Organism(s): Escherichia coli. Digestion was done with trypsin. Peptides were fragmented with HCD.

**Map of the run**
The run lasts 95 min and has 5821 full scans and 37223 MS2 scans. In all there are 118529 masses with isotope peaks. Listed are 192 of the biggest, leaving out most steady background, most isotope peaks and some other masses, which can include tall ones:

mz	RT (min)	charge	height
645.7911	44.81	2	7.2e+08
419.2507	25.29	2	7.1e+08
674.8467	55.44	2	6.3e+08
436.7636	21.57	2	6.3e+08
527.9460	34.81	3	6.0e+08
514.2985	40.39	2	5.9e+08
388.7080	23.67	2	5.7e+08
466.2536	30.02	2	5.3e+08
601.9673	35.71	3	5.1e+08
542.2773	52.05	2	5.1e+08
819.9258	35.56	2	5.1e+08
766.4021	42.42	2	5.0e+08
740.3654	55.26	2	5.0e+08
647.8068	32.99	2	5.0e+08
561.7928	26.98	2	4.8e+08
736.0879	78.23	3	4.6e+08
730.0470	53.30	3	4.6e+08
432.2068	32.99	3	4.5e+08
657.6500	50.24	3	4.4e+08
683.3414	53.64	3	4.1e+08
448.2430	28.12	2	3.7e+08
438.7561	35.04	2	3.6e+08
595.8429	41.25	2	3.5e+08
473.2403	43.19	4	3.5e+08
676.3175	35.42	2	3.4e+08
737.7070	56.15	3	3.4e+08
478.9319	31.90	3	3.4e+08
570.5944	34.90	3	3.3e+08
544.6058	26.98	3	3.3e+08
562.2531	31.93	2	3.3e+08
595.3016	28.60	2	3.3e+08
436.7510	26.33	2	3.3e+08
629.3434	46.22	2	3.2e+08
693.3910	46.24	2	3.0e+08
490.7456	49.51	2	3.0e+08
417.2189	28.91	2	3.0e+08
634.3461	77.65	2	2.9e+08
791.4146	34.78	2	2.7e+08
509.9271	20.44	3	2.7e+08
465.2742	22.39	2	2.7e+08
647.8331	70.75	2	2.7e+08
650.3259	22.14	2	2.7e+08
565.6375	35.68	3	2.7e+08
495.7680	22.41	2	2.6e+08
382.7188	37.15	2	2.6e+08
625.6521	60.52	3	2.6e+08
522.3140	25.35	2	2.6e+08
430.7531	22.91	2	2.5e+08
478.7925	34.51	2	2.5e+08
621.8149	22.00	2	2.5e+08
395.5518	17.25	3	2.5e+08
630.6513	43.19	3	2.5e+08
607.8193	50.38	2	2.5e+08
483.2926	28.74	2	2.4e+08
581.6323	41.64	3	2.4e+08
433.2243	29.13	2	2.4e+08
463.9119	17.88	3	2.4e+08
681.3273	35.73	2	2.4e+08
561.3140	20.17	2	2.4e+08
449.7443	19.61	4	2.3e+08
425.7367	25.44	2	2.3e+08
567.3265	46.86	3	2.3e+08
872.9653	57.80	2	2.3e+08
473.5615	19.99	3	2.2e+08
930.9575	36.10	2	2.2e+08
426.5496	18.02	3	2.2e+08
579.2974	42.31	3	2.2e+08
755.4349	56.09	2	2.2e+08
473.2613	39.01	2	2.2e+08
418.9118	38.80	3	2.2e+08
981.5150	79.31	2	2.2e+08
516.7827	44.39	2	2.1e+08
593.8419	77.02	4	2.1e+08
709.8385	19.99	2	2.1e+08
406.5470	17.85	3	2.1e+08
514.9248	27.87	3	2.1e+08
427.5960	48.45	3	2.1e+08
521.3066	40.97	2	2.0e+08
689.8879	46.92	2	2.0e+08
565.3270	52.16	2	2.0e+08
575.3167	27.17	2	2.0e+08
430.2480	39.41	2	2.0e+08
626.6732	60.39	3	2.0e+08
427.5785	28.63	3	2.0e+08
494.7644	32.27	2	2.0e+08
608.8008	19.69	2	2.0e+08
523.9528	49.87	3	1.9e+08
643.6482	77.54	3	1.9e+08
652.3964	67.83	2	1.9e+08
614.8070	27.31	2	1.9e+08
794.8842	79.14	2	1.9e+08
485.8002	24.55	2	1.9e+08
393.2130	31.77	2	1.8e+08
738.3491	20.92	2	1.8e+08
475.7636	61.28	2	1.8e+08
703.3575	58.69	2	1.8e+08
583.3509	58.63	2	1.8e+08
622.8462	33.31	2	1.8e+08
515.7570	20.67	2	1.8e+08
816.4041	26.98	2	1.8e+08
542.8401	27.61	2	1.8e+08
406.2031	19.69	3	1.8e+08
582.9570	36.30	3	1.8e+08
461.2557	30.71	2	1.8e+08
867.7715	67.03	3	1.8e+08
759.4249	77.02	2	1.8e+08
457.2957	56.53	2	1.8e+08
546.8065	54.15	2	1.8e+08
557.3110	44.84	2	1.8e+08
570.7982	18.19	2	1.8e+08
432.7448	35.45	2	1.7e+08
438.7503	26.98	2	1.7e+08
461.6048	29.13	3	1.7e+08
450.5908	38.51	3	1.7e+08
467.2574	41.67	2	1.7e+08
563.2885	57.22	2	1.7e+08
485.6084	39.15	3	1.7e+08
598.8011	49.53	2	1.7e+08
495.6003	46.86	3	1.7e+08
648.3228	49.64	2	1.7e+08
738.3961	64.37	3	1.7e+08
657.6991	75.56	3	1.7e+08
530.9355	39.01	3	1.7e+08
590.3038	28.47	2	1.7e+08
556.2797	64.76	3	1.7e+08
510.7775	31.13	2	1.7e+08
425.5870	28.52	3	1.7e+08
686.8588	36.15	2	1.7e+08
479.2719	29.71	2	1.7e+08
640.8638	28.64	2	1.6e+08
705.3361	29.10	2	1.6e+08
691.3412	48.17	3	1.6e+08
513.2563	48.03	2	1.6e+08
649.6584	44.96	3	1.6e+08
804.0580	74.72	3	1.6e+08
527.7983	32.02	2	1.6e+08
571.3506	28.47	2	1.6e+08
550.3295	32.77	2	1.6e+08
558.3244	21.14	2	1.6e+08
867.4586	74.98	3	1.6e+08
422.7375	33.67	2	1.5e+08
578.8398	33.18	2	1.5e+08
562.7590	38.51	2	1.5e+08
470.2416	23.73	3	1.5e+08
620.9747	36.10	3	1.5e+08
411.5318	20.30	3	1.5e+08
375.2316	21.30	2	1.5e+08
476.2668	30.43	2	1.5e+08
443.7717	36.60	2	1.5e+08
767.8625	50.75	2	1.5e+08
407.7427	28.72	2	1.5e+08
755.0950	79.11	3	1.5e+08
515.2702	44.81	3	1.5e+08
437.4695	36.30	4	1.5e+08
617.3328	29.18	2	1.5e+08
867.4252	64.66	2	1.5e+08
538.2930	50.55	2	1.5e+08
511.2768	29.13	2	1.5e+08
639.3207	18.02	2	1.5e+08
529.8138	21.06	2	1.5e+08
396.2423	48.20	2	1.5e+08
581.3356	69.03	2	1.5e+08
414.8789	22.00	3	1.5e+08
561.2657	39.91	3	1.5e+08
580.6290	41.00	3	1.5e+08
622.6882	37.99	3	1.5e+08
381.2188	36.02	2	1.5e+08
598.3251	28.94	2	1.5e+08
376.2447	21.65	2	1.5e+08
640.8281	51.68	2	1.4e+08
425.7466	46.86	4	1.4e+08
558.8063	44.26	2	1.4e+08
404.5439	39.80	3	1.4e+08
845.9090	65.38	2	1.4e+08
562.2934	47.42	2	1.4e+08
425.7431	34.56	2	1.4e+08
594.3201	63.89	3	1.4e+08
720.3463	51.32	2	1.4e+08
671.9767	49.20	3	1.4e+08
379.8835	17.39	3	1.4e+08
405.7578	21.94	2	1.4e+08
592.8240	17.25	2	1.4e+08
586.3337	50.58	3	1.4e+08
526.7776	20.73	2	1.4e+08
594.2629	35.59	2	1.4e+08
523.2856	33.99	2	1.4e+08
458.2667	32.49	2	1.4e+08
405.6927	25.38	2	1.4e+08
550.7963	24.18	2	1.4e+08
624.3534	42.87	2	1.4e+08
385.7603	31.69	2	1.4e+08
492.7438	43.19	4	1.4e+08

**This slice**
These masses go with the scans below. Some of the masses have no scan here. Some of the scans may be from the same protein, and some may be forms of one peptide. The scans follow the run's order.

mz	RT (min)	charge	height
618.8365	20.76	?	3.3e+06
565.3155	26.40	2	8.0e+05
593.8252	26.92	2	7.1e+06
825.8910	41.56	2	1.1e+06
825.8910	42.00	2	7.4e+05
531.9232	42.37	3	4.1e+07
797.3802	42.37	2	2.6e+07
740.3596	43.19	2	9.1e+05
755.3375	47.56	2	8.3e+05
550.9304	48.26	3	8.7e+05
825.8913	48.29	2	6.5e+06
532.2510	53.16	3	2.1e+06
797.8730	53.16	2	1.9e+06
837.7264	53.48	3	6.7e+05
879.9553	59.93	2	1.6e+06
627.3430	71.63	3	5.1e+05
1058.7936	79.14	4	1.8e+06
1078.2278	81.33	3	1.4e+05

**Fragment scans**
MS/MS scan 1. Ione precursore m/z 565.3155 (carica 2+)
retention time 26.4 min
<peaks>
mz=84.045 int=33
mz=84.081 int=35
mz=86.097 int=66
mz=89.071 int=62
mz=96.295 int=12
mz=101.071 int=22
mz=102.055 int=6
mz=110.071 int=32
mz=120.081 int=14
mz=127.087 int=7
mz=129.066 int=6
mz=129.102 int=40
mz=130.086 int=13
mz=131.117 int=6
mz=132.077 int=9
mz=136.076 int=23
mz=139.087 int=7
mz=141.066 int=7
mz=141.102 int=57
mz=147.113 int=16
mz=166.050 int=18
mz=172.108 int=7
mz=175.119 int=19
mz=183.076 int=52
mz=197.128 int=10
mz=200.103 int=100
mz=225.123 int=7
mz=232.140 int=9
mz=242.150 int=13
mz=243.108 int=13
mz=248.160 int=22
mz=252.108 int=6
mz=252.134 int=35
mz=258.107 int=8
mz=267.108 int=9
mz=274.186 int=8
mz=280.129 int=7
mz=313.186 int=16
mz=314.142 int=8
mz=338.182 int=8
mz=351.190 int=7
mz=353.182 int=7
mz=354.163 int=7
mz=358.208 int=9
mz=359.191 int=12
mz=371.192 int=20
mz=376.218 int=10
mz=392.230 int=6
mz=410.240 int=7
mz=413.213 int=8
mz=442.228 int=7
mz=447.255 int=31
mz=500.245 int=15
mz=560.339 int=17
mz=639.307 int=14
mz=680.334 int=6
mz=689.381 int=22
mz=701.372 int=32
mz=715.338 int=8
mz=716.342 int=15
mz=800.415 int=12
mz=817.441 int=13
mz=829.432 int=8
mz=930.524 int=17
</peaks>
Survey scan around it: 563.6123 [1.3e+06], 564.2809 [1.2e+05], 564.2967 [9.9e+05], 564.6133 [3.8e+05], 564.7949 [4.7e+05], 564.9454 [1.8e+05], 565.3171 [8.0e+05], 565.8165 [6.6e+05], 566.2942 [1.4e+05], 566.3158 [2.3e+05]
Sequences that fit:
  AQLQEIAQTK | high
Protein: Large ribosomal subunit protein uL11 (rplK, P0A7J9)
Interpreted peaks: 200.103 (b2), 86.097 (immonium L/I), 183.076 (b2-NH3), 129.102 (y1-H2O), 84.081 (immonium K-NH3), 84.045 (immonium E-H2O), 447.255 (y4), 248.160 (y2), 101.071 (immonium Q), 689.381 (y6), 371.192 (internal-LQE), 930.524 (y8), 560.339 (y5), 147.113 (y1), 313.186 (b3), 817.441 (y7), 130.086 (y1-NH3), 800.415 (y7-NH3), 359.191 (y3-NH3), 376.218 (y3), 358.208 (y3-H2O), 353.182 (internal-LQE-H2O), 172.108 (a2), 442.228 (internal-QEIA), 102.055 (immonium E)

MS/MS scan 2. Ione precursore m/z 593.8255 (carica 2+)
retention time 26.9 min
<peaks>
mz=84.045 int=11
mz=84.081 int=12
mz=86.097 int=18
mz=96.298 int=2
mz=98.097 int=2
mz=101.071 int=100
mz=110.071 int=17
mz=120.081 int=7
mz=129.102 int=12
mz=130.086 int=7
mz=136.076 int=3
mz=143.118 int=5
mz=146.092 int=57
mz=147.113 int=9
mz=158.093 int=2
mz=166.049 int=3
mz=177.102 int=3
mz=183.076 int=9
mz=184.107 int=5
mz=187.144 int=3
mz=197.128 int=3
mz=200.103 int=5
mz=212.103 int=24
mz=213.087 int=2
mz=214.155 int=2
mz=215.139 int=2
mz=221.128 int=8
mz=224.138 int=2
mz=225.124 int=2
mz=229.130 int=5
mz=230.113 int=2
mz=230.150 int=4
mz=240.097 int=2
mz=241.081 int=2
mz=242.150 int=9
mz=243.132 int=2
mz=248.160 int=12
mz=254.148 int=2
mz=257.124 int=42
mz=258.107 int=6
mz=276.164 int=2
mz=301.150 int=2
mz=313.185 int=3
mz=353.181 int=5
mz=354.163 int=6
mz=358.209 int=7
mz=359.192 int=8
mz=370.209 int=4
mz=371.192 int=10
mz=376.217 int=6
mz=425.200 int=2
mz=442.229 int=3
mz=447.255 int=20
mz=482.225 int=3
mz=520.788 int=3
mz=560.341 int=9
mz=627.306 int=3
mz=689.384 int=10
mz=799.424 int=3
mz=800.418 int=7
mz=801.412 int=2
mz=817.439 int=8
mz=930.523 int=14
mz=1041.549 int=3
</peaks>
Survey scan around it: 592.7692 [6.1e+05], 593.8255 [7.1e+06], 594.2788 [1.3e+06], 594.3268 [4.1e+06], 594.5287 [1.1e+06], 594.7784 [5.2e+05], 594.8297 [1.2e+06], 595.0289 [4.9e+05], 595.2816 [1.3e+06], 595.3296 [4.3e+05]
Compared with scan 1, this peptide measures about 57.02 Da heavier. Shared peaks include that scan's y1, y2, y3, y4, y5, y6, y7 and y8. Shifted by that mass: scan 1's b2 to 257.124, b3 to 370.209.
Sequences that fit:
  [Carbamidomethyl]-AQLQEIAQTK | medium
Protein: Large ribosomal subunit protein uL11 (rplK, P0A7J9), if the peptide is right
Interpreted peaks: 101.071 (a1), 257.124 (b2), 212.103 (internal-QT-H2O), 447.255 (y4), 86.097 (immonium L/I), 930.523 (y8), 129.102 (y1-H2O), 84.081 (immonium K-NH3), 248.160 (y2), 84.045 (immonium E-H2O), 689.384 (y6), 371.192 (internal-LQE), 147.113 (y1), 560.341 (y5), 242.150 (internal-QL), 817.439 (y7), 359.192 (y3-NH3), 358.209 (y3-H2O), 800.418 (y7-NH3), 130.086 (y1-NH3), 376.217 (y3), 258.107 (internal-QE), 229.130 (a2), 353.181 (b3-NH3), 200.103 (internal-AQ), 370.209 (b3), 230.150 (y2-H2O), 442.229 (internal-QEIA), 799.424 (y7-H2O), 627.306 (b5), 1041.549 (y9-NH3), 520.788 (y9-H2O++), 313.185 (internal-IAQ), 214.155 (internal-QL-CO), 225.124 (internal-EI-H2O), 215.139 (internal-EI-CO), 301.150 (internal-AQT), 230.113 (internal-QT), 240.097 (b2-NH3), 243.132 (internal-EI)

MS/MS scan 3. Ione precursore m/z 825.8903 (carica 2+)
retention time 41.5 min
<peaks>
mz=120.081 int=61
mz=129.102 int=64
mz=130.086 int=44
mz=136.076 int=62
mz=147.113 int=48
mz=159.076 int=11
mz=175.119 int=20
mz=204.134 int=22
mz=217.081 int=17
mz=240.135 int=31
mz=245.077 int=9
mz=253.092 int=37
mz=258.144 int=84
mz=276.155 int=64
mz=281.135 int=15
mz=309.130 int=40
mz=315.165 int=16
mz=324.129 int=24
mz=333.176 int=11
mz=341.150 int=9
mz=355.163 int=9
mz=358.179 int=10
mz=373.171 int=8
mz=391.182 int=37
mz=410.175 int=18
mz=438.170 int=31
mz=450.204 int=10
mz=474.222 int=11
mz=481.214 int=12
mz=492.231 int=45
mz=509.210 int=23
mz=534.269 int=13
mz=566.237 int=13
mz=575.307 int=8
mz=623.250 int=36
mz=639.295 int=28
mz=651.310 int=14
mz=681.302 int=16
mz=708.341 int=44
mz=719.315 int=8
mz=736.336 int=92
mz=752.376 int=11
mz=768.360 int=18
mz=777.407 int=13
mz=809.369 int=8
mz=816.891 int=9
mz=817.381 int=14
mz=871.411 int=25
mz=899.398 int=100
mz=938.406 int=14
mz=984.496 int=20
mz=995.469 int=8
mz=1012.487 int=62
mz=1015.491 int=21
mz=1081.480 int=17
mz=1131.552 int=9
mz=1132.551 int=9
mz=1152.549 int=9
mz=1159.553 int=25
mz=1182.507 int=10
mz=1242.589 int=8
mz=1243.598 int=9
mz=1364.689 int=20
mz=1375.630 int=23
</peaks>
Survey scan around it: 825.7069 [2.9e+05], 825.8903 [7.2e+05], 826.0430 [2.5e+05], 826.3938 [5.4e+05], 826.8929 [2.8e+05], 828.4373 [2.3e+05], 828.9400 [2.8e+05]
Sequences that fit:
  NH[Carbamidomethyl]EAGGIYLFTDEK | low
  [Carbamidomethyl]-NHEAGGIYLFTDEK | very low
Protein: Putative monooxygenase YdhR (ydhR, P0ACX3), if the peptide is right
Interpreted peaks, taking the likeliest candidate: 899.398 (b8), 736.336 (b7), 258.144 (y2-H2O), 129.102 (y1-H2O), 276.155 (y2), 136.076 (immonium Y), 1012.487 (b9), 120.081 (immonium F), 147.113 (y1), 492.231 (y4), 130.086 (y1-NH3), 708.341 (a7), 309.130 (b2), 391.182 (y3), 623.250 (b6), 438.170 (b3), 639.295 (y5), 1159.553 (b10), 871.411 (a8), 324.129 (internal-H[Carbamidomethyl]E), 509.210 (b4), 1375.630 (b12), 984.496 (a9), 410.175 (a3), 217.081 (internal-TD), 281.135 (a2), 817.381 (precursor-NH3++), 566.237 (b5), 534.269 (y9-H2O++), 481.214 (a4), 474.222 (y4-H2O), 752.376 (y6), 450.204 (b8++), 245.077 (internal-DE), 1132.551 (a10 13C), 1243.598 (b11-H2O 13C), 816.891 (precursor-H2O++), 1131.552 (a10), 719.315 (b7-NH3), 373.171 (y3-H2O), 995.469 (b9-NH3), 1242.589 (b11-H2O)

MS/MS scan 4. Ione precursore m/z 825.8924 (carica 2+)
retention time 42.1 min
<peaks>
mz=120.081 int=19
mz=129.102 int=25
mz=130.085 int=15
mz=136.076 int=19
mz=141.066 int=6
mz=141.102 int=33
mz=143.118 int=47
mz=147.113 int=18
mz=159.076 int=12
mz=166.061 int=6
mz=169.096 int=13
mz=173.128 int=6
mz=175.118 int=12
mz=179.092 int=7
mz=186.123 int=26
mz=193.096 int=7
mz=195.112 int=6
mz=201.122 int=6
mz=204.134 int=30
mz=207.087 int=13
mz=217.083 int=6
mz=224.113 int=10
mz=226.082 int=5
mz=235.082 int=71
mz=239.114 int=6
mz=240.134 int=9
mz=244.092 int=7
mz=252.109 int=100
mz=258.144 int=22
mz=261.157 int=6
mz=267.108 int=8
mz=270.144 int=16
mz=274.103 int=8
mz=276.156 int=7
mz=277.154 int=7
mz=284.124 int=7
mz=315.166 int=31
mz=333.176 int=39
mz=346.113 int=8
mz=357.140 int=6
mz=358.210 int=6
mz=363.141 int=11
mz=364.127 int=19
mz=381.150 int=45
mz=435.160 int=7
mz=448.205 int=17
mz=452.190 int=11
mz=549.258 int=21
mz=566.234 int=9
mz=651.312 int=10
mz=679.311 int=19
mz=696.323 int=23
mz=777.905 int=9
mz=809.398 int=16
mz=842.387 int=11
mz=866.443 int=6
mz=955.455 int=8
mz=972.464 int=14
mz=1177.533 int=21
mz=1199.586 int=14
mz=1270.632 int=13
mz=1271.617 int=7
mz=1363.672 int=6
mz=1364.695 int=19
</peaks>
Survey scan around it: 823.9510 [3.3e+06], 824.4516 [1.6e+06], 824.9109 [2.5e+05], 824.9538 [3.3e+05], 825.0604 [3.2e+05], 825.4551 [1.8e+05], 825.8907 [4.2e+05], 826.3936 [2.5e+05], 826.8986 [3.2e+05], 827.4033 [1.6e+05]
Sequences that fit:
  NHEAGGIYLFTDE[Carbamidomethyl]K | medium
  NHEAGGIYLFTD[Carbamidomethyl]EK | very low
Protein: Putative monooxygenase YdhR (ydhR, P0ACX3), if the peptide is right
Interpreted peaks, taking the likeliest candidate: 252.109 (b2), 235.082 (b2-NH3), 381.150 (b3), 333.176 (y2), 315.166 (y2-H2O), 129.102 (y1-H2O), 696.323 (y5), 549.258 (y4), 120.081 (immonium F), 136.076 (immonium Y), 364.127 (b3-NH3), 679.311 (b7), 147.113 (y1), 448.205 (y3), 809.398 (y6), 130.085 (y1-NH3), 1199.586 (y10), 972.464 (y7), 1270.632 (y11), 363.141 (b3-H2O), 452.190 (b4), 842.387 (b8), 224.113 (a2), 566.234 (b6), 267.108 (internal-HE), 955.455 (b9), 435.160 (b4-NH3), 277.154 (internal-IY), 217.083 (internal-TD), 239.114 (internal-HE-CO)

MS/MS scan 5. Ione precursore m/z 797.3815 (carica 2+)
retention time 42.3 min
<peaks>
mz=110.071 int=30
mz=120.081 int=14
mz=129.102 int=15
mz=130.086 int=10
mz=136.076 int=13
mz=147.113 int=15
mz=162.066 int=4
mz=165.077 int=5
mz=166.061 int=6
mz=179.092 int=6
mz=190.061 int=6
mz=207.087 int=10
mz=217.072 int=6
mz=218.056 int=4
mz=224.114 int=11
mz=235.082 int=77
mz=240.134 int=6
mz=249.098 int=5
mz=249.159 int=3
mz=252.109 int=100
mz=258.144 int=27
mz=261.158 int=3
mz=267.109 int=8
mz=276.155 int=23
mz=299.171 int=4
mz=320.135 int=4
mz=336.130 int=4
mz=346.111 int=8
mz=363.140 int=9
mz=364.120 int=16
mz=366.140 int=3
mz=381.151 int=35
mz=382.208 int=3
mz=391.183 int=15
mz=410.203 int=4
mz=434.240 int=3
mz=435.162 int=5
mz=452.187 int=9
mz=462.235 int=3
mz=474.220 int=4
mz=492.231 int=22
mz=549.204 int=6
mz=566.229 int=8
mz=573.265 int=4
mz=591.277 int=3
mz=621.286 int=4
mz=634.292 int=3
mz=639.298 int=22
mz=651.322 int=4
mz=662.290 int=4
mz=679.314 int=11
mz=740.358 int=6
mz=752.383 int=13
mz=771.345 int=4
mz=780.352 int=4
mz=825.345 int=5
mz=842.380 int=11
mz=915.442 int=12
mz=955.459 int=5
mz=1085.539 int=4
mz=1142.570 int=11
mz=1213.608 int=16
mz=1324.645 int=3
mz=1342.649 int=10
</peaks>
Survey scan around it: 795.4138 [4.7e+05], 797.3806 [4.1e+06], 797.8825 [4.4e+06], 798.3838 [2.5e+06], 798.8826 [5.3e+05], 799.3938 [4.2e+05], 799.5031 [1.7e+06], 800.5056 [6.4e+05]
Sequences that fit:
  NHEAGGIYLFTDEK | high
Protein: Putative monooxygenase YdhR (ydhR, P0ACX3)
Interpreted peaks: 252.109 (b2), 235.082 (b2-NH3), 381.151 (b3), 110.071 (immonium H), 258.144 (y2-H2O), 276.155 (y2), 492.231 (y4), 639.298 (y5), 364.120 (b3-NH3), 1213.608 (y11), 129.102 (y1-H2O), 147.113 (y1), 391.183 (y3), 120.081 (immonium F), 136.076 (immonium Y), 752.383 (y6), 915.442 (y7), 679.314 (b7), 842.380 (b8), 224.114 (a2), 1142.570 (y10), 130.086 (y1-NH3), 1342.649 (y12), 452.187 (b4), 363.140 (b3-H2O), 566.229 (b6), 267.109 (internal-HE), 549.204 (b6-NH3), 740.358 (y13++), 825.345 (b8-NH3), 435.162 (b4-NH3), 955.459 (b9), 249.098 (internal-HE-H2O), 662.290 (b7-NH3), 651.322 (a7), 474.220 (y4-H2O), 299.171 (internal-AGGI), 621.286 (y5-H2O), 1324.645 (y12-H2O), 261.158 (internal-LF)

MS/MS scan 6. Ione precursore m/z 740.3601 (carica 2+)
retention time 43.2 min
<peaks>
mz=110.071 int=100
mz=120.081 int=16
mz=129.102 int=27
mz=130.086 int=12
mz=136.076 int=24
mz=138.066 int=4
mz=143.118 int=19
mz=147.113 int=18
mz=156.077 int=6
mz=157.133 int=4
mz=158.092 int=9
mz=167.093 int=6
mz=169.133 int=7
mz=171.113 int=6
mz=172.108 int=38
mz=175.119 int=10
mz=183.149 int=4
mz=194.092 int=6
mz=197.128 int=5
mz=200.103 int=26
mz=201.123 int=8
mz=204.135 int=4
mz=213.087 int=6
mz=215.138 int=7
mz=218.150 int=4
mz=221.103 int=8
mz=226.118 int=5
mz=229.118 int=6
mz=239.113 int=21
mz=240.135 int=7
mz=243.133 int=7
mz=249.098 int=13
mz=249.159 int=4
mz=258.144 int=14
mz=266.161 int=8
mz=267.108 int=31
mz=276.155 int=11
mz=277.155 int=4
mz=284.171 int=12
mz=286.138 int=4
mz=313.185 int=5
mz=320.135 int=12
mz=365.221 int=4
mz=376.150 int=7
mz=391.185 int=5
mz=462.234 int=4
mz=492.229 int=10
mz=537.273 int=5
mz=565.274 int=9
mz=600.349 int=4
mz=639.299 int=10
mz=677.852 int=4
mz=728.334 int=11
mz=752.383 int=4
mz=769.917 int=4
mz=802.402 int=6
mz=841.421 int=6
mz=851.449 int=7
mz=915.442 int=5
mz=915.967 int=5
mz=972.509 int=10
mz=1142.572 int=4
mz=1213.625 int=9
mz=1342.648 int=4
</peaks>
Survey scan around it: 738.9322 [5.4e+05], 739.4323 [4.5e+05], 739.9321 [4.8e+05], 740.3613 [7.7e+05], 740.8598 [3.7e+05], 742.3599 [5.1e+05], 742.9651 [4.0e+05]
Compared with scan 5, this peptide measures about 114.04 Da lighter. Recurring here: that scan's y2, y3, y4, y5, y6, y7, y10 and y12. Moved by the same mass: that scan's b3 to 267.108 (b2 here), b7 to 565.274 (b6 here), b8 to 728.334 (b7 here), b9 to 841.421 (b8 here).
Sequences that fit:
  HEAGGIYLFTDEK | high
Protein: Putative monooxygenase YdhR (ydhR, P0ACX3)
Interpreted peaks: 110.071 (immonium H), 267.108 (b2), 129.102 (y1-H2O), 136.076 (immonium Y), 239.113 (a2), 143.118 (internal-GI-CO), 147.113 (y1), 120.081 (immonium F), 258.144 (y2-H2O), 249.098 (b2-H2O), 320.135 (b3-H2O), 130.086 (y1-NH3), 728.334 (b7), 276.155 (y2), 492.229 (y4), 639.299 (y5), 565.274 (b6), 841.421 (b8), 171.113 (internal-GI), 391.185 (y3), 915.442 (y7), 752.383 (y6), 277.155 (internal-IY), 249.159 (internal-IY-CO), 1342.648 (y12), 1142.572 (y10)

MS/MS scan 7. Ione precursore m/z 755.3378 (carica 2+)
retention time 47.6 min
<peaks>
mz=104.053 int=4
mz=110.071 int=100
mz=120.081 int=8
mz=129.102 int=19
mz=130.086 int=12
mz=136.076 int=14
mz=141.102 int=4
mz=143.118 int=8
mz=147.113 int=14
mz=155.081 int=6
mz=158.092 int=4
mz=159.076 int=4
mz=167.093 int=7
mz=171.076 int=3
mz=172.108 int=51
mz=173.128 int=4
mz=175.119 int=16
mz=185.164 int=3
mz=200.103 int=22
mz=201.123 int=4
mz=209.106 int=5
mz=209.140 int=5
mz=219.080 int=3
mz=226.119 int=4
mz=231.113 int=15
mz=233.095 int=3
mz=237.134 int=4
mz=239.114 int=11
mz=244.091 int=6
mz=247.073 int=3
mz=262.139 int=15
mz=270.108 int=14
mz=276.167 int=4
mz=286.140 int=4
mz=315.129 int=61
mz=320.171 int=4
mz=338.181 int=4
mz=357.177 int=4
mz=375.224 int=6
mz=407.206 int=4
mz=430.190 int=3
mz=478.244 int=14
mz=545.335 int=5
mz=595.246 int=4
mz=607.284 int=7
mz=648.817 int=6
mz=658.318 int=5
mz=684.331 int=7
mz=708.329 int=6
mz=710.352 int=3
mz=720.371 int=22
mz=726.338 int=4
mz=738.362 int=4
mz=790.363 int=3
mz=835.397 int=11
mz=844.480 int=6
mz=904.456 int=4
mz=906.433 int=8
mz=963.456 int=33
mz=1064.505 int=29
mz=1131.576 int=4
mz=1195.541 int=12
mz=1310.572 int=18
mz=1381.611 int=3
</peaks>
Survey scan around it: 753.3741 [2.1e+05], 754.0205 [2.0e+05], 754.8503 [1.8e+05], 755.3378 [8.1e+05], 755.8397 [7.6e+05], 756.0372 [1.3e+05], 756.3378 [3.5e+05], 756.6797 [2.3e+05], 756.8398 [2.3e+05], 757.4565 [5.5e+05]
Sequences that fit:
  [Carbamidomethyl]-AADMTGADIEAMTR | fairly high
Protein: Large ribosomal subunit protein uL11 (rplK, P0A7J9)
Interpreted peaks: 315.129 (b3), 172.108 (a2), 963.456 (y9), 1064.505 (y10), 200.103 (b2), 720.371 (y6), 1310.572 (y12), 175.119 (y1), 478.244 (y4), 1195.541 (y11), 835.397 (y7), 906.433 (y8), 607.284 (y5), 244.091 (internal-GAD), 158.092 (y1-NH3), 104.053 (immonium M), 407.206 (y3), 357.177 (internal-GADI), 159.076 (internal-TG), 276.167 (y2), 219.080 (internal-DM-CO), 1381.611 (y13), 247.073 (internal-DM), 233.095 (internal-MT)

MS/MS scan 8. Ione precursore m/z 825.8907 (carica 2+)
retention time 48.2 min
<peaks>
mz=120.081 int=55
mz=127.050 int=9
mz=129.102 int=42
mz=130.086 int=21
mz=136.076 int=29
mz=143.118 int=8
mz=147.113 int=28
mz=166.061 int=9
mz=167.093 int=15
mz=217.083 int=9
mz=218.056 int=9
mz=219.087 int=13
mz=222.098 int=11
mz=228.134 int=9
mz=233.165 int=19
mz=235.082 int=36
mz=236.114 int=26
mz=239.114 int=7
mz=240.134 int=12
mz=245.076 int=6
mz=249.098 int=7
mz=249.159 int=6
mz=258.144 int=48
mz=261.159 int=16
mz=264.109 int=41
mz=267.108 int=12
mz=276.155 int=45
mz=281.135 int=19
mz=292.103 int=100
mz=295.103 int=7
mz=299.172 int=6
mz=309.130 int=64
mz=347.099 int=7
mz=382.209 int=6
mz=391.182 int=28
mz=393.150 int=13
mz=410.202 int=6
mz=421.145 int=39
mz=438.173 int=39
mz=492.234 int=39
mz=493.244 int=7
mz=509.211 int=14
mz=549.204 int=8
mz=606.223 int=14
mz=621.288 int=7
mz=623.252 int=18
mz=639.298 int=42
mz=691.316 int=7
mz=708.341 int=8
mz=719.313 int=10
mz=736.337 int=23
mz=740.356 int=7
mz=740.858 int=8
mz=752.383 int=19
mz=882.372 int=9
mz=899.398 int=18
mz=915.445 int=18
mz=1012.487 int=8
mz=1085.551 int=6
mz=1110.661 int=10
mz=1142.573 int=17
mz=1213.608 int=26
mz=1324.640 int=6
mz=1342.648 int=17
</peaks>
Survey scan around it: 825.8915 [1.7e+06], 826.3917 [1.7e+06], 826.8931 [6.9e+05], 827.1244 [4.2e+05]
Against scan 5, this peptide measures about 57.02 Da heavier. Shared peaks include scan 5's y4, y5, y6, y7, y10, y11, y12 and y13++. Moved by the same mass: that scan's b2 to 309.130, b3 to 438.173, b4 to 509.211, b6 to 623.252, b7 to 736.337.
Sequences that fit:
  [Carbamidomethyl]-NHEAGGIYLFTDEK | low
  NH[Carbamidomethyl]EAGGIYLFTDEK | very low
Protein: Putative monooxygenase YdhR (ydhR, P0ACX3), if the peptide is right
Interpreted peaks, taking the likeliest candidate: 292.103 (b2-NH3), 309.130 (b2), 120.081 (immonium F), 258.144 (y2-H2O), 276.155 (y2), 129.102 (y1-H2O), 639.298 (y5), 438.173 (b3), 421.145 (b3-NH3), 492.234 (y4), 136.076 (immonium Y), 147.113 (y1), 391.182 (y3), 1213.608 (y11), 736.337 (b7), 130.086 (y1-NH3), 233.165 (internal-LF-CO), 752.383 (y6), 281.135 (a2), 915.445 (y7), 623.252 (b6), 899.398 (b8), 1142.573 (y10), 1342.648 (y12), 261.159 (internal-LF), 606.223 (b6-NH3), 509.211 (b4), 267.108 (internal-HE), 719.313 (b7-NH3), 228.134 (internal-GGI), 882.372 (b8-NH3), 217.083 (internal-TD), 549.204 (b5-NH3), 708.341 (a7), 1012.487 (b9), 740.858 (y13++ 13C), 621.288 (y5-H2O), 249.098 (internal-HE-H2O), 239.114 (internal-HE-CO), 740.356 (y13++), 1085.551 (y9), 245.076 (internal-DE), 299.172 (internal-AGGI), 1324.640 (y12-H2O)

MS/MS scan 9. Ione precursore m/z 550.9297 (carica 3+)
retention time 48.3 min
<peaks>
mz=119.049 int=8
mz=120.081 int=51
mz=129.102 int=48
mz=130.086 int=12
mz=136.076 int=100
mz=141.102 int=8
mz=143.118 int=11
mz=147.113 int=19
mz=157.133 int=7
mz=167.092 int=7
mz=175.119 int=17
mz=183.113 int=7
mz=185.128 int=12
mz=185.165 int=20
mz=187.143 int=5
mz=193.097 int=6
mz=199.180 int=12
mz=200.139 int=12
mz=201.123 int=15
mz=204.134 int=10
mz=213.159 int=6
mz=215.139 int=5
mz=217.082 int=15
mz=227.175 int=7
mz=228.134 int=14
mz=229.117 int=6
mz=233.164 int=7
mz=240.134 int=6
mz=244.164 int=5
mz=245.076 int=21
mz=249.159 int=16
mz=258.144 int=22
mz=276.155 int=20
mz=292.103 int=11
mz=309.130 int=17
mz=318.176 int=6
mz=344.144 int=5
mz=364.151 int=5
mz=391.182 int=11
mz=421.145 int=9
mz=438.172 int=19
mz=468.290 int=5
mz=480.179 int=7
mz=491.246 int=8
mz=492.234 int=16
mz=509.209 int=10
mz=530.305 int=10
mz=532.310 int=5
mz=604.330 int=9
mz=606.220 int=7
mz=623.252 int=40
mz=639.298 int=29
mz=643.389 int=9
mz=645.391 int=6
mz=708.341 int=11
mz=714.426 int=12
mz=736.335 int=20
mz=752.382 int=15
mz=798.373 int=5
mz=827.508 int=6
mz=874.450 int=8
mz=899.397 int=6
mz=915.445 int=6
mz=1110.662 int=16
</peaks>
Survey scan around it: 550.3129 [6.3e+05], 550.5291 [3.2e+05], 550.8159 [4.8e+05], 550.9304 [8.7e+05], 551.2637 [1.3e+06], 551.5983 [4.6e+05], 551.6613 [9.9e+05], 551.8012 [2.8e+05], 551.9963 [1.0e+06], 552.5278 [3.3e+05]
Against scan 5, the neutral mass is about 57.02 Da heavier. Shared peaks include that scan's y1, y2, y3, y4, y5, y6 and y7. Shifted by that mass: that scan's b2 to 309.130, b3 to 438.172, b4 to 509.209, b6 to 623.252, b7 to 736.335.
Sequences that fit:
  [Carbamidomethyl]-NHEAGGIYLFTDEK | low
  NH[Carbamidomethyl]EAGGIYLFTDEK | very low
Protein: Putative monooxygenase YdhR (ydhR, P0ACX3), if the peptide is right
Interpreted peaks, taking the likeliest candidate: 136.076 (immonium Y), 120.081 (immonium F), 129.102 (y1-H2O), 623.252 (b6), 639.298 (y5), 258.144 (y2-H2O), 245.076 (internal-DE), 736.335 (b7), 276.155 (y2), 147.113 (y1), 438.172 (b3), 309.130 (b2), 492.234 (y4), 752.382 (y6), 217.082 (internal-TD), 228.134 (internal-GGI), 130.086 (y1-NH3), 391.182 (y3), 292.103 (b2-NH3), 708.341 (a7), 509.209 (b4), 421.145 (b3-NH3), 606.220 (b6-NH3), 915.445 (y7), 899.397 (b8), 364.151 (internal-FTD)

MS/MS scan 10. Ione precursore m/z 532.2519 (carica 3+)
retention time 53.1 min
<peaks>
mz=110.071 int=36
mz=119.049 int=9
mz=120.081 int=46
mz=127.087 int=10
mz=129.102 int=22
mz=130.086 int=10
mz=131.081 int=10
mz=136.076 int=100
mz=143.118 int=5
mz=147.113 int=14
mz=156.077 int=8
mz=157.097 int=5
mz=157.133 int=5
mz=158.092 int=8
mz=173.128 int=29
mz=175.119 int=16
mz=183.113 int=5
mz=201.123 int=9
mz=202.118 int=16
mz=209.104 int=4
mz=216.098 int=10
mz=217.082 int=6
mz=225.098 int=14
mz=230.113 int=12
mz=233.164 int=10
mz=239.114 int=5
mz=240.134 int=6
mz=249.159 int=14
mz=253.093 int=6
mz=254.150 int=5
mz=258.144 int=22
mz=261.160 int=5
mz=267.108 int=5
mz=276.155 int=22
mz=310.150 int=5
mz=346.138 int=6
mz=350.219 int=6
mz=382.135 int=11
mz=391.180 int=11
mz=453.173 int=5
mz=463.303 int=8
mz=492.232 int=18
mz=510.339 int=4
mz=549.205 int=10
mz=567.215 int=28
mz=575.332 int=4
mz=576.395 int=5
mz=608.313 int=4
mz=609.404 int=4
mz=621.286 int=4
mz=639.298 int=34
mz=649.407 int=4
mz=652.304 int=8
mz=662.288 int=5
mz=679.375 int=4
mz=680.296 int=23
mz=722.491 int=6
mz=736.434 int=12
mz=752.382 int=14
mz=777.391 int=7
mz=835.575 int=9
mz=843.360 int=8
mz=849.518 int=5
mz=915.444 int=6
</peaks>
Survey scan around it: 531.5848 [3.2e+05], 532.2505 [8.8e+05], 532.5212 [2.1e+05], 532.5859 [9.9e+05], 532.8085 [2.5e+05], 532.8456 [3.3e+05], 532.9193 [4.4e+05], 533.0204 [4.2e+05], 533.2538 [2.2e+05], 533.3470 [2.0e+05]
Relative to scan 5, this peptide measures about 0.99 Da heavier. The peaks in common include that scan's y1, y2, y3, y4, y5, y6 and y7. Shifted by that mass: scan 5's b2 to 253.093, b3 to 382.135, b4 to 453.173, b6 to 567.215, b7 to 680.296.
Sequences that fit:
  N[Deamidated]HEAGGIYLFTDEK | high
Protein: Putative monooxygenase YdhR (ydhR, P0ACX3)
Interpreted peaks: 136.076 (immonium Y), 120.081 (immonium F), 110.071 (immonium H), 639.298 (y5), 567.215 (b6), 680.296 (b7), 129.102 (y1-H2O), 276.155 (y2), 258.144 (y2-H2O), 492.232 (y4), 147.113 (y1), 752.382 (y6), 225.098 (a2), 382.135 (b3), 391.180 (y3), 549.205 (b6-H2O), 130.086 (y1-NH3), 233.164 (internal-LF-CO), 843.360 (b8), 652.304 (a7), 915.444 (y7), 217.082 (internal-TD), 253.093 (b2), 662.288 (b7-H2O), 261.160 (internal-LF), 267.108 (internal-HE), 239.114 (internal-HE-CO), 453.173 (b4), 621.286 (y5-H2O)

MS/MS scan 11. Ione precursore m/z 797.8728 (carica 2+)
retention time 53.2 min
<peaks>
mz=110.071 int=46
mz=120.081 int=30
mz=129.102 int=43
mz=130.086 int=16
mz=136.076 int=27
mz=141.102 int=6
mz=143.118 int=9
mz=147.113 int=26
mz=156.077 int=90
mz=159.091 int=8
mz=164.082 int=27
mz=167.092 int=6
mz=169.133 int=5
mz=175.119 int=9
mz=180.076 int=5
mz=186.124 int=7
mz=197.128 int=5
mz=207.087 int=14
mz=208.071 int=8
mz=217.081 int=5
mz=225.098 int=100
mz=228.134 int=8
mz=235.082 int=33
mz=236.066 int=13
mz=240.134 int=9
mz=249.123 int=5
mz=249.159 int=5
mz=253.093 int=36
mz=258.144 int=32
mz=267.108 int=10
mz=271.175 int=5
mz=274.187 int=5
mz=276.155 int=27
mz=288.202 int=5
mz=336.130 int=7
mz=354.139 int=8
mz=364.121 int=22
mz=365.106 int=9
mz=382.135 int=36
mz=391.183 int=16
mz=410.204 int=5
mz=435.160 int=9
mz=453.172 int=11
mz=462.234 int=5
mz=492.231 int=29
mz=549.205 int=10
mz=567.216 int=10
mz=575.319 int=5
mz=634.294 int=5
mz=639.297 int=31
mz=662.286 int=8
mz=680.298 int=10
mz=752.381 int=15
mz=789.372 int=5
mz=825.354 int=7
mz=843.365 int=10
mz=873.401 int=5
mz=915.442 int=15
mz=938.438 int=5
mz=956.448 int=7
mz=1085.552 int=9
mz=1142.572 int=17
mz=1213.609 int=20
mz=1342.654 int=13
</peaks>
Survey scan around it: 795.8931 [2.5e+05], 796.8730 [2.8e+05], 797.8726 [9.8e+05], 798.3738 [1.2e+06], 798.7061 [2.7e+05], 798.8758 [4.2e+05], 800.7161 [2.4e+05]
The same neutral mass as scan 10, at another charge and at about the same time. Shared peaks include that scan's b8, y1, y2, y3, y4, y5, y6 and y7.
Sequences that fit:
  N[Deamidated]HEAGGIYLFTDEK | high
Protein: Putative monooxygenase YdhR (ydhR, P0ACX3)
Interpreted peaks: 225.098 (a2), 110.071 (immonium H), 129.102 (y1-H2O), 382.135 (b3), 253.093 (b2), 235.082 (b2-H2O), 258.144 (y2-H2O), 639.297 (y5), 120.081 (immonium F), 492.231 (y4), 136.076 (immonium Y), 276.155 (y2), 147.113 (y1), 364.121 (b3-H2O), 1213.609 (y11), 1142.572 (y10), 130.086 (y1-NH3), 391.183 (y3), 752.381 (y6), 915.442 (y7), 1342.654 (y12), 236.066 (b2-NH3), 453.172 (b4), 843.365 (b8), 567.216 (b6), 549.205 (b6-H2O), 267.108 (internal-HE), 680.298 (b7), 435.160 (b4-H2O), 365.106 (b3-NH3), 1085.552 (y9), 228.134 (internal-GGI), 354.139 (a3), 662.286 (b7-H2O), 956.448 (b9), 825.354 (b8-H2O), 217.081 (internal-TD), 249.123 (internal-FT), 938.438 (b9-H2O)

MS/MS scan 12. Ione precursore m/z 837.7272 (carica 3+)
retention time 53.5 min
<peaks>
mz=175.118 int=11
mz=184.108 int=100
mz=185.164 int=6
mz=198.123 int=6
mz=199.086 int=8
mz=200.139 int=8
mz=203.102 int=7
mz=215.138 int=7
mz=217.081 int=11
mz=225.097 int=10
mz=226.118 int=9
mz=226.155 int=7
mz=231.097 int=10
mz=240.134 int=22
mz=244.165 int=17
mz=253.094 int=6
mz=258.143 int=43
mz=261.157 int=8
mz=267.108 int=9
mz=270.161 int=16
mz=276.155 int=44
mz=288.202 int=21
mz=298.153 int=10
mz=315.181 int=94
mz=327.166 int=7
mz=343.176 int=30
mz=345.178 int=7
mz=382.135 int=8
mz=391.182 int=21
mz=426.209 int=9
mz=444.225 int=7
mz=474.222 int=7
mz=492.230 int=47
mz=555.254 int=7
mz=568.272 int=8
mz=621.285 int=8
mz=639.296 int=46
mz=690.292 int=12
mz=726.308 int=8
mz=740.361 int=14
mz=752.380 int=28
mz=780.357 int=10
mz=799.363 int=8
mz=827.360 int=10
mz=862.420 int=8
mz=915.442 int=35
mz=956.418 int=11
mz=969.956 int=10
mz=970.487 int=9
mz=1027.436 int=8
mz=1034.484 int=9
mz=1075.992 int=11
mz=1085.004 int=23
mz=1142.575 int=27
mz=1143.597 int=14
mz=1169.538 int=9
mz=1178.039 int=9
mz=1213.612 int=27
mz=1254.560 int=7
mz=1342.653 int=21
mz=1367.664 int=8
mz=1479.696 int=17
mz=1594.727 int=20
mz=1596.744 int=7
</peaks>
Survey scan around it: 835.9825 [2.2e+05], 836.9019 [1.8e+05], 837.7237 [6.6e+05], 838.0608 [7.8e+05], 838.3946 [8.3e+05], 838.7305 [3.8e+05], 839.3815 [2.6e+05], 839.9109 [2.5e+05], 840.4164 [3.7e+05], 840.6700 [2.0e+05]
Relative to scan 5, this peptide measures about 917.41 Da heavier. Shared peaks include scan 5's y4, y5, y6, y7, y10, y11, y12 and y13++. Shifted by that mass: scan 5's b2 to 1169.538 (b9 here), b7 to 1596.744 (b14 here).
Sequences that fit:
  VWTESEK[Carboxymethyl]NHEAGGIYLFTDEK | medium
Protein: Putative monooxygenase YdhR (ydhR, P0ACX3), if the peptide is right
Interpreted peaks: 492.230 (y4), 639.296 (y5), 276.155 (y2), 258.143 (y2-H2O), 915.442 (y7), 752.380 (y6), 1213.612 (y11), 1142.575 (y10), 391.182 (y3), 1342.653 (y12), 1479.696 (y13), 740.361 (y13++), 1169.538 (b9), 621.285 (y5-H2O), 474.222 (y4-H2O), 1596.744 (b14)

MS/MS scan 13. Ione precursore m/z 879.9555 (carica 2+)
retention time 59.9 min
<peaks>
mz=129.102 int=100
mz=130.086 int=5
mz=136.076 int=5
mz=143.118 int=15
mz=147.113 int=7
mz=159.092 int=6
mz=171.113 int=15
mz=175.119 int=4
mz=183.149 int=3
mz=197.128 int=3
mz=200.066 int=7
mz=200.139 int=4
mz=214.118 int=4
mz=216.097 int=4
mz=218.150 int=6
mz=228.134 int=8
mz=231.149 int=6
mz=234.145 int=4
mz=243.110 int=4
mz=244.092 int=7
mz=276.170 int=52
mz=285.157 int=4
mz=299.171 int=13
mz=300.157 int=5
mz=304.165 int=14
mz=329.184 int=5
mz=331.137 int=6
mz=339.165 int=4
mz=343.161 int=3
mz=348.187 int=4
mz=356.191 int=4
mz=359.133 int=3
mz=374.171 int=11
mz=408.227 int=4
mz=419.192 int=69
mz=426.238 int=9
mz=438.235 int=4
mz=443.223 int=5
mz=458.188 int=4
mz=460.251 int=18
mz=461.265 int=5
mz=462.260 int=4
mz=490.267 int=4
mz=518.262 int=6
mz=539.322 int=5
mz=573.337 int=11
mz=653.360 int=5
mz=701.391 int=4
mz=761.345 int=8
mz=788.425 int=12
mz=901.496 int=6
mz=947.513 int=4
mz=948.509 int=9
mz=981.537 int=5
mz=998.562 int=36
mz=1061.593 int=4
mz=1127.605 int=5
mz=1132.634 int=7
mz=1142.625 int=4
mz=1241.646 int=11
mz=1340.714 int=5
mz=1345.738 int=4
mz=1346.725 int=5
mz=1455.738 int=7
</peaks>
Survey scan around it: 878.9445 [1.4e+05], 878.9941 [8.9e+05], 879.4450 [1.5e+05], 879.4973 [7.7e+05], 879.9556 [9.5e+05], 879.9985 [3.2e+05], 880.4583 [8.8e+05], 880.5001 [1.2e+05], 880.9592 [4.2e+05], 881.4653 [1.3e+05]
Sequences that fit:
  [Carbamidomethyl]-VFDVNEPLSQINQAK | medium
Protein: Putative monooxygenase YdhR (ydhR, P0ACX3), if the peptide is right
Interpreted peaks: 129.102 (a1), 419.192 (b3), 276.170 (a2), 998.562 (y9), 460.251 (y4), 304.165 (b2), 788.425 (y7), 1241.646 (y11), 573.337 (y5), 228.134 (internal-IN), 761.345 (b6), 147.113 (y1), 244.092 (internal-NE), 1455.738 (y13), 518.262 (b4), 218.150 (y2), 329.184 (y3-NH3), 539.322 (internal-PLSQI), 1127.605 (y10), 443.223 (y4-NH3), 653.360 (internal-PLSQIN), 981.537 (y9-NH3), 1340.714 (y12), 130.086 (y1-NH3), 216.097 (internal-SQ), 243.110 (internal-NQ), 200.139 (y2-H2O), 701.391 (y6), 458.188 (internal-DVNE), 490.267 (a4), 356.191 (internal-QIN), 214.118 (internal-VN), 343.161 (internal-VNE)

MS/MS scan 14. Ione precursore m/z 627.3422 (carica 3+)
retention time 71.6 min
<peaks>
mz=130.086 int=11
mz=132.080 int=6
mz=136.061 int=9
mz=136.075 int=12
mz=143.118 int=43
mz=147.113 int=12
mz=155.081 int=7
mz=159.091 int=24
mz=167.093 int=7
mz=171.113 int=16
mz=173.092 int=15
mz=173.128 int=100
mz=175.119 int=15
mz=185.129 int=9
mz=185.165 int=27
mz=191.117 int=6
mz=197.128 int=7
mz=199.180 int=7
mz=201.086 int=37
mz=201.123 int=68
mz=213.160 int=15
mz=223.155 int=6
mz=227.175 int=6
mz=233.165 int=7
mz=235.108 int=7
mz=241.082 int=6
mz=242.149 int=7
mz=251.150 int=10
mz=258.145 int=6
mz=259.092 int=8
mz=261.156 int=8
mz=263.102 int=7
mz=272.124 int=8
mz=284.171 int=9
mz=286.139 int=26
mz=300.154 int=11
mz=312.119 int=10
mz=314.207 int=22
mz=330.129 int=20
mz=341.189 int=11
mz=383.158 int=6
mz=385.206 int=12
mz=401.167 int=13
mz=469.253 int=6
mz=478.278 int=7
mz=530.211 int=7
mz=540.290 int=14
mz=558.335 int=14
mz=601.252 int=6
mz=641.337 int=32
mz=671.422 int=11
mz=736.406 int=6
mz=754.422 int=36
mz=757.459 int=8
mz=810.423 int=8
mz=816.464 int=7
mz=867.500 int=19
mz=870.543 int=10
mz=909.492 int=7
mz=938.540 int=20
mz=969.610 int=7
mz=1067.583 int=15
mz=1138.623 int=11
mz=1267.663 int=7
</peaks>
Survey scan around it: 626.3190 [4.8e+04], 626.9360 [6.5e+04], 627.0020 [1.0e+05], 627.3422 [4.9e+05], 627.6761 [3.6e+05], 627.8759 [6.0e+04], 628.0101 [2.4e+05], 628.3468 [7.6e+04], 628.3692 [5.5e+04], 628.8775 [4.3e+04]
Sequences that fit:
  SLLVAEEAEAILTAQGHK | high
Protein: Uncharacterized protein YqcA (yqcA, P65368)
Interpreted peaks: 173.128 (a2), 201.123 (b2), 143.118 (internal-VA-CO), 201.086 (internal-AE), 754.422 (y7), 641.337 (y6), 185.165 (internal-LV-CO), 314.207 (b3), 938.540 (y9), 330.129 (internal-AEE), 867.500 (y8), 171.113 (internal-VA), 213.160 (internal-LV), 1067.583 (y10), 173.092 (internal-TA), 540.290 (y5), 401.167 (internal-AEEA), 147.113 (y1), 385.206 (internal-AEAI), 341.189 (y3), 1138.623 (y11), 300.154 (internal-VAE), 130.086 (y1-NH3), 312.119 (internal-AEE-H2O), 185.129 (internal-AI), 284.171 (y2), 259.092 (internal-EE), 272.124 (internal-AEA), 155.081 (internal-TA-H2O), 199.180 (internal-LL-CO), 1267.663 (y12), 736.406 (y7-H2O), 469.253 (y4), 241.082 (internal-EE-H2O), 227.175 (internal-LL)

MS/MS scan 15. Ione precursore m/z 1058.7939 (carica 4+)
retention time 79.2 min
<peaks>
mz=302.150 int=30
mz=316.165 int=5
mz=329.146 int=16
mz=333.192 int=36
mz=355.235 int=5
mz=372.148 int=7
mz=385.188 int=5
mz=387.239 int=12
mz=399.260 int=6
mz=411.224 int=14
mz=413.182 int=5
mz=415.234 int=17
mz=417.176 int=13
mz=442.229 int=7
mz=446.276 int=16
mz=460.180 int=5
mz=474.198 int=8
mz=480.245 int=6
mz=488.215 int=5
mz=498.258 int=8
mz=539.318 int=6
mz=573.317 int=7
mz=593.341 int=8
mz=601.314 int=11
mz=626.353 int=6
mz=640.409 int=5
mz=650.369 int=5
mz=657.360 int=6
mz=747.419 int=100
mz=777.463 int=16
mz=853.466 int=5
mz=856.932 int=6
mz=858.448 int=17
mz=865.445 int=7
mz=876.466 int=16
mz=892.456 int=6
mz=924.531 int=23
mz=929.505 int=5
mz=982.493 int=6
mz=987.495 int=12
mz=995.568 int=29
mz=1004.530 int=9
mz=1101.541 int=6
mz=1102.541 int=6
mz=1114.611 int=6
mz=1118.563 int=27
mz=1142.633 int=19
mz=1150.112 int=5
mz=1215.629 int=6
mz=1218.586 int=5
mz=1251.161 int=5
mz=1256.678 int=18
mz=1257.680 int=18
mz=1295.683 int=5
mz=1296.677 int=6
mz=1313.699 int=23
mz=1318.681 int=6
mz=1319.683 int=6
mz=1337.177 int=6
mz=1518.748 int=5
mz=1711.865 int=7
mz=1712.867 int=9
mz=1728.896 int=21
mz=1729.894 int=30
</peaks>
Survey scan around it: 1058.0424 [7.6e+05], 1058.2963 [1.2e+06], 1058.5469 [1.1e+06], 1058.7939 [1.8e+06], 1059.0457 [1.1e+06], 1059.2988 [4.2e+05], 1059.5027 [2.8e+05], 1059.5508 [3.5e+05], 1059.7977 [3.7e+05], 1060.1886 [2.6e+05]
Sequences that fit:
  ATLLQLHFAFNGPFGDAMAEQ[Deamidated]LKPLAESINQEPGFLWK isolated at M+2 | medium
  ATLLQLHFAFNGPFGDAMAEQLKPLAESINQEPGFLWK isolated at M+3 | very low
Protein: Putative monooxygenase YdhR (ydhR, P0ACX3)
Interpreted peaks, taking the likeliest candidate: 747.419 (y6), 333.192 (y2), 1729.894 (b16), 302.150 (internal-GPF), 995.568 (b9), 1118.563 (y9), 1313.699 (b12), 924.531 (b8), 1728.896 (y15), 1142.633 (b10), 1257.680 (b11 13C), 1256.678 (b11), 415.234 (internal-PGFL), 858.448 (y7-H2O), 777.463 (b7), 876.466 (y7), 446.276 (y3), 411.224 (internal-PLAE), 417.176 (internal-PFGD), 987.495 (y8-NH3), 601.314 (internal-PGFLW), 1712.867 (b16-NH3), 1004.530 (y8), 593.341 (y4), 498.258 (internal-PLAES), 1711.865 (b16-H2O), 865.445 (b16++), 399.260 (b4), 856.932 (b16-NH3++), 1319.683 (y11 13C), 1318.681 (y11), 1337.177 (y24++), 1296.677 (b12-NH3), 1102.541 (y9-NH3 13C), 1101.541 (y9-NH3), 892.456 (b17-NH3++), 1215.629 (y21++), 657.360 (b12++), 316.165 (y2-NH3), 1150.112 (y20++), 640.409 (b6), 1518.748 (y13), 355.235 (internal-LLQ), 1295.683 (b12-H2O), 488.215 (internal-PFGDA), 650.369 (y5), 1251.161 (y22++)

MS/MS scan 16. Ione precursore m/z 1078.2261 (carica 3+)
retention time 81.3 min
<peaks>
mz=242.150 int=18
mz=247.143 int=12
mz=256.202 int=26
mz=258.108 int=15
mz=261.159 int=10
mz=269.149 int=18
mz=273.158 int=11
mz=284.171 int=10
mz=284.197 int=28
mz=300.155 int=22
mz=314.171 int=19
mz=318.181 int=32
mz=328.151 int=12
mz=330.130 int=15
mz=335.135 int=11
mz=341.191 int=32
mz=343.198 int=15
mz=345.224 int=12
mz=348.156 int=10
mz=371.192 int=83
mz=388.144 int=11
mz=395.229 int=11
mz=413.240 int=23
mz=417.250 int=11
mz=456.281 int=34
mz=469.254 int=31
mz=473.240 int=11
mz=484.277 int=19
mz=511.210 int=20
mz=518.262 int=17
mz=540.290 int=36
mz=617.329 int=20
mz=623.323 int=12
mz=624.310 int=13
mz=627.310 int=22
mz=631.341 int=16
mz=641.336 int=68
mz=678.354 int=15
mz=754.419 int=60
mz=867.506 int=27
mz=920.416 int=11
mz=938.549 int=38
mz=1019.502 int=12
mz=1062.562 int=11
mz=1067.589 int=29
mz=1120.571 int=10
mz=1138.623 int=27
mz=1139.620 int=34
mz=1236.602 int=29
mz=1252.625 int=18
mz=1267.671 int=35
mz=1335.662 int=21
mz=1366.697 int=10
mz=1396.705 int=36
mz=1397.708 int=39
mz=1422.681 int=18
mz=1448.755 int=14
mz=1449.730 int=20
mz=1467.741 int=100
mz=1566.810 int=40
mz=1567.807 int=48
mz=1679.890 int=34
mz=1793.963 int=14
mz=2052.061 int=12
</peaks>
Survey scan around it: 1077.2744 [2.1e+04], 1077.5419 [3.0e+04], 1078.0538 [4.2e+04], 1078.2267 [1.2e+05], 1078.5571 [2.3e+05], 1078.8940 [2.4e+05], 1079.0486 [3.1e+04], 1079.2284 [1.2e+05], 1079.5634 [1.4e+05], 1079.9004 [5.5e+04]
Compared with scan 14, this peptide measures about 1352.65 Da heavier. Recurring here: that scan's y5, y6, y7, y8, y9, y10, y11 and y12.
Sequences that fit:
  AEIGIFVGTMYGNSLLVAEEAEAILTAQGHK | high
Protein: Uncharacterized protein YqcA (yqcA, P65368)
Interpreted peaks: 1467.741 (y14), 371.192 (b4), 641.336 (y6), 754.419 (y7), 1567.807 (y15 13C), 1566.810 (y15), 1397.708 (y13 13C), 938.549 (y9), 540.290 (y5), 1396.705 (y13), 1267.671 (y12), 1679.890 (y16), 1139.620 (y11 13C), 456.281 (a5), 341.191 (y3), 318.181 (internal-GIF), 469.254 (y4), 1067.589 (y10), 284.197 (internal-IGI), 1138.623 (y11), 867.506 (y8), 413.240 (internal-EIGI), 300.155 (internal-EIG), 1449.730 (y14-H2O), 314.171 (b3), 484.277 (b5), 1422.681 (b14-H2O), 631.341 (b6), 343.198 (a4), 330.130 (internal-AEE), 624.310 (y6-NH3), 623.323 (y6-H2O), 247.143 (internal-FV), 417.250 (internal-GIFV), 335.135 (internal-YGN), 284.171 (y2), 1366.697 (y26-NH3++), 261.159 (internal-IF)

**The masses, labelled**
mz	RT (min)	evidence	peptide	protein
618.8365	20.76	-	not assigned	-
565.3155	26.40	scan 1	AQLQEIAQTK	rplK
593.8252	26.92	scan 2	[Carbamidomethyl]-AQLQEIAQTK (uncertain)	rplK, if the peptide is right
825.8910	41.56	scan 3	NH[Carbamidomethyl]EAGGIYLFTDEK (uncertain)	ydhR, if the peptide is right
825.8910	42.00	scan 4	NHEAGGIYLFTDE[Carbamidomethyl]K (uncertain)	ydhR, if the peptide is right
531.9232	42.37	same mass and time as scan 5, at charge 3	NHEAGGIYLFTDEK	ydhR
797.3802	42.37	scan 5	NHEAGGIYLFTDEK	ydhR
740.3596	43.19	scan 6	HEAGGIYLFTDEK	ydhR
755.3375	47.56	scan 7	[Carbamidomethyl]-AADMTGADIEAMTR	rplK
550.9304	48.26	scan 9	[Carbamidomethyl]-NHEAGGIYLFTDEK (uncertain)	ydhR, if the peptide is right
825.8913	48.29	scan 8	[Carbamidomethyl]-NHEAGGIYLFTDEK (uncertain)	ydhR, if the peptide is right
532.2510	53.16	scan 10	N[Deamidated]HEAGGIYLFTDEK	ydhR
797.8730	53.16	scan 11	N[Deamidated]HEAGGIYLFTDEK	ydhR
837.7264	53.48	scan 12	VWTESEK[Carboxymethyl]NHEAGGIYLFTDEK (uncertain)	ydhR, if the peptide is right
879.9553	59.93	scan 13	[Carbamidomethyl]-VFDVNEPLSQINQAK (uncertain)	ydhR, if the peptide is right
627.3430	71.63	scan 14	SLLVAEEAEAILTAQGHK	yqcA
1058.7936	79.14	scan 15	ATLLQLHFAFNGPFGDAMAEQ[Deamidated]LKPLAESINQEPGFLWK isolated at M+2 (uncertain)	ydhR
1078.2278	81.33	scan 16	AEIGIFVGTMYGNSLLVAEEAEAILTAQGHK	yqcA

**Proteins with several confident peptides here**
- Scans 1 and 7: 2 peptides of Large ribosomal subunit protein uL11 (rplK, P0A7J9). These scans cover residues 104-127 of its 142 residues. Scan 2 may belong here too.
- Scans 5, 6, 10, 11 and 15: 3 peptides of Putative monooxygenase YdhR (ydhR, P0ACX3). These scans cover residues 2-39 and 47-60 of its 101 residues. Scans 3, 4, 8, 9, 12 and 13 may belong here too.
- Scans 14 and 16: 2 peptides of Uncharacterized protein YqcA (yqcA, P65368). These scans cover residues 2-32 of its 149 residues.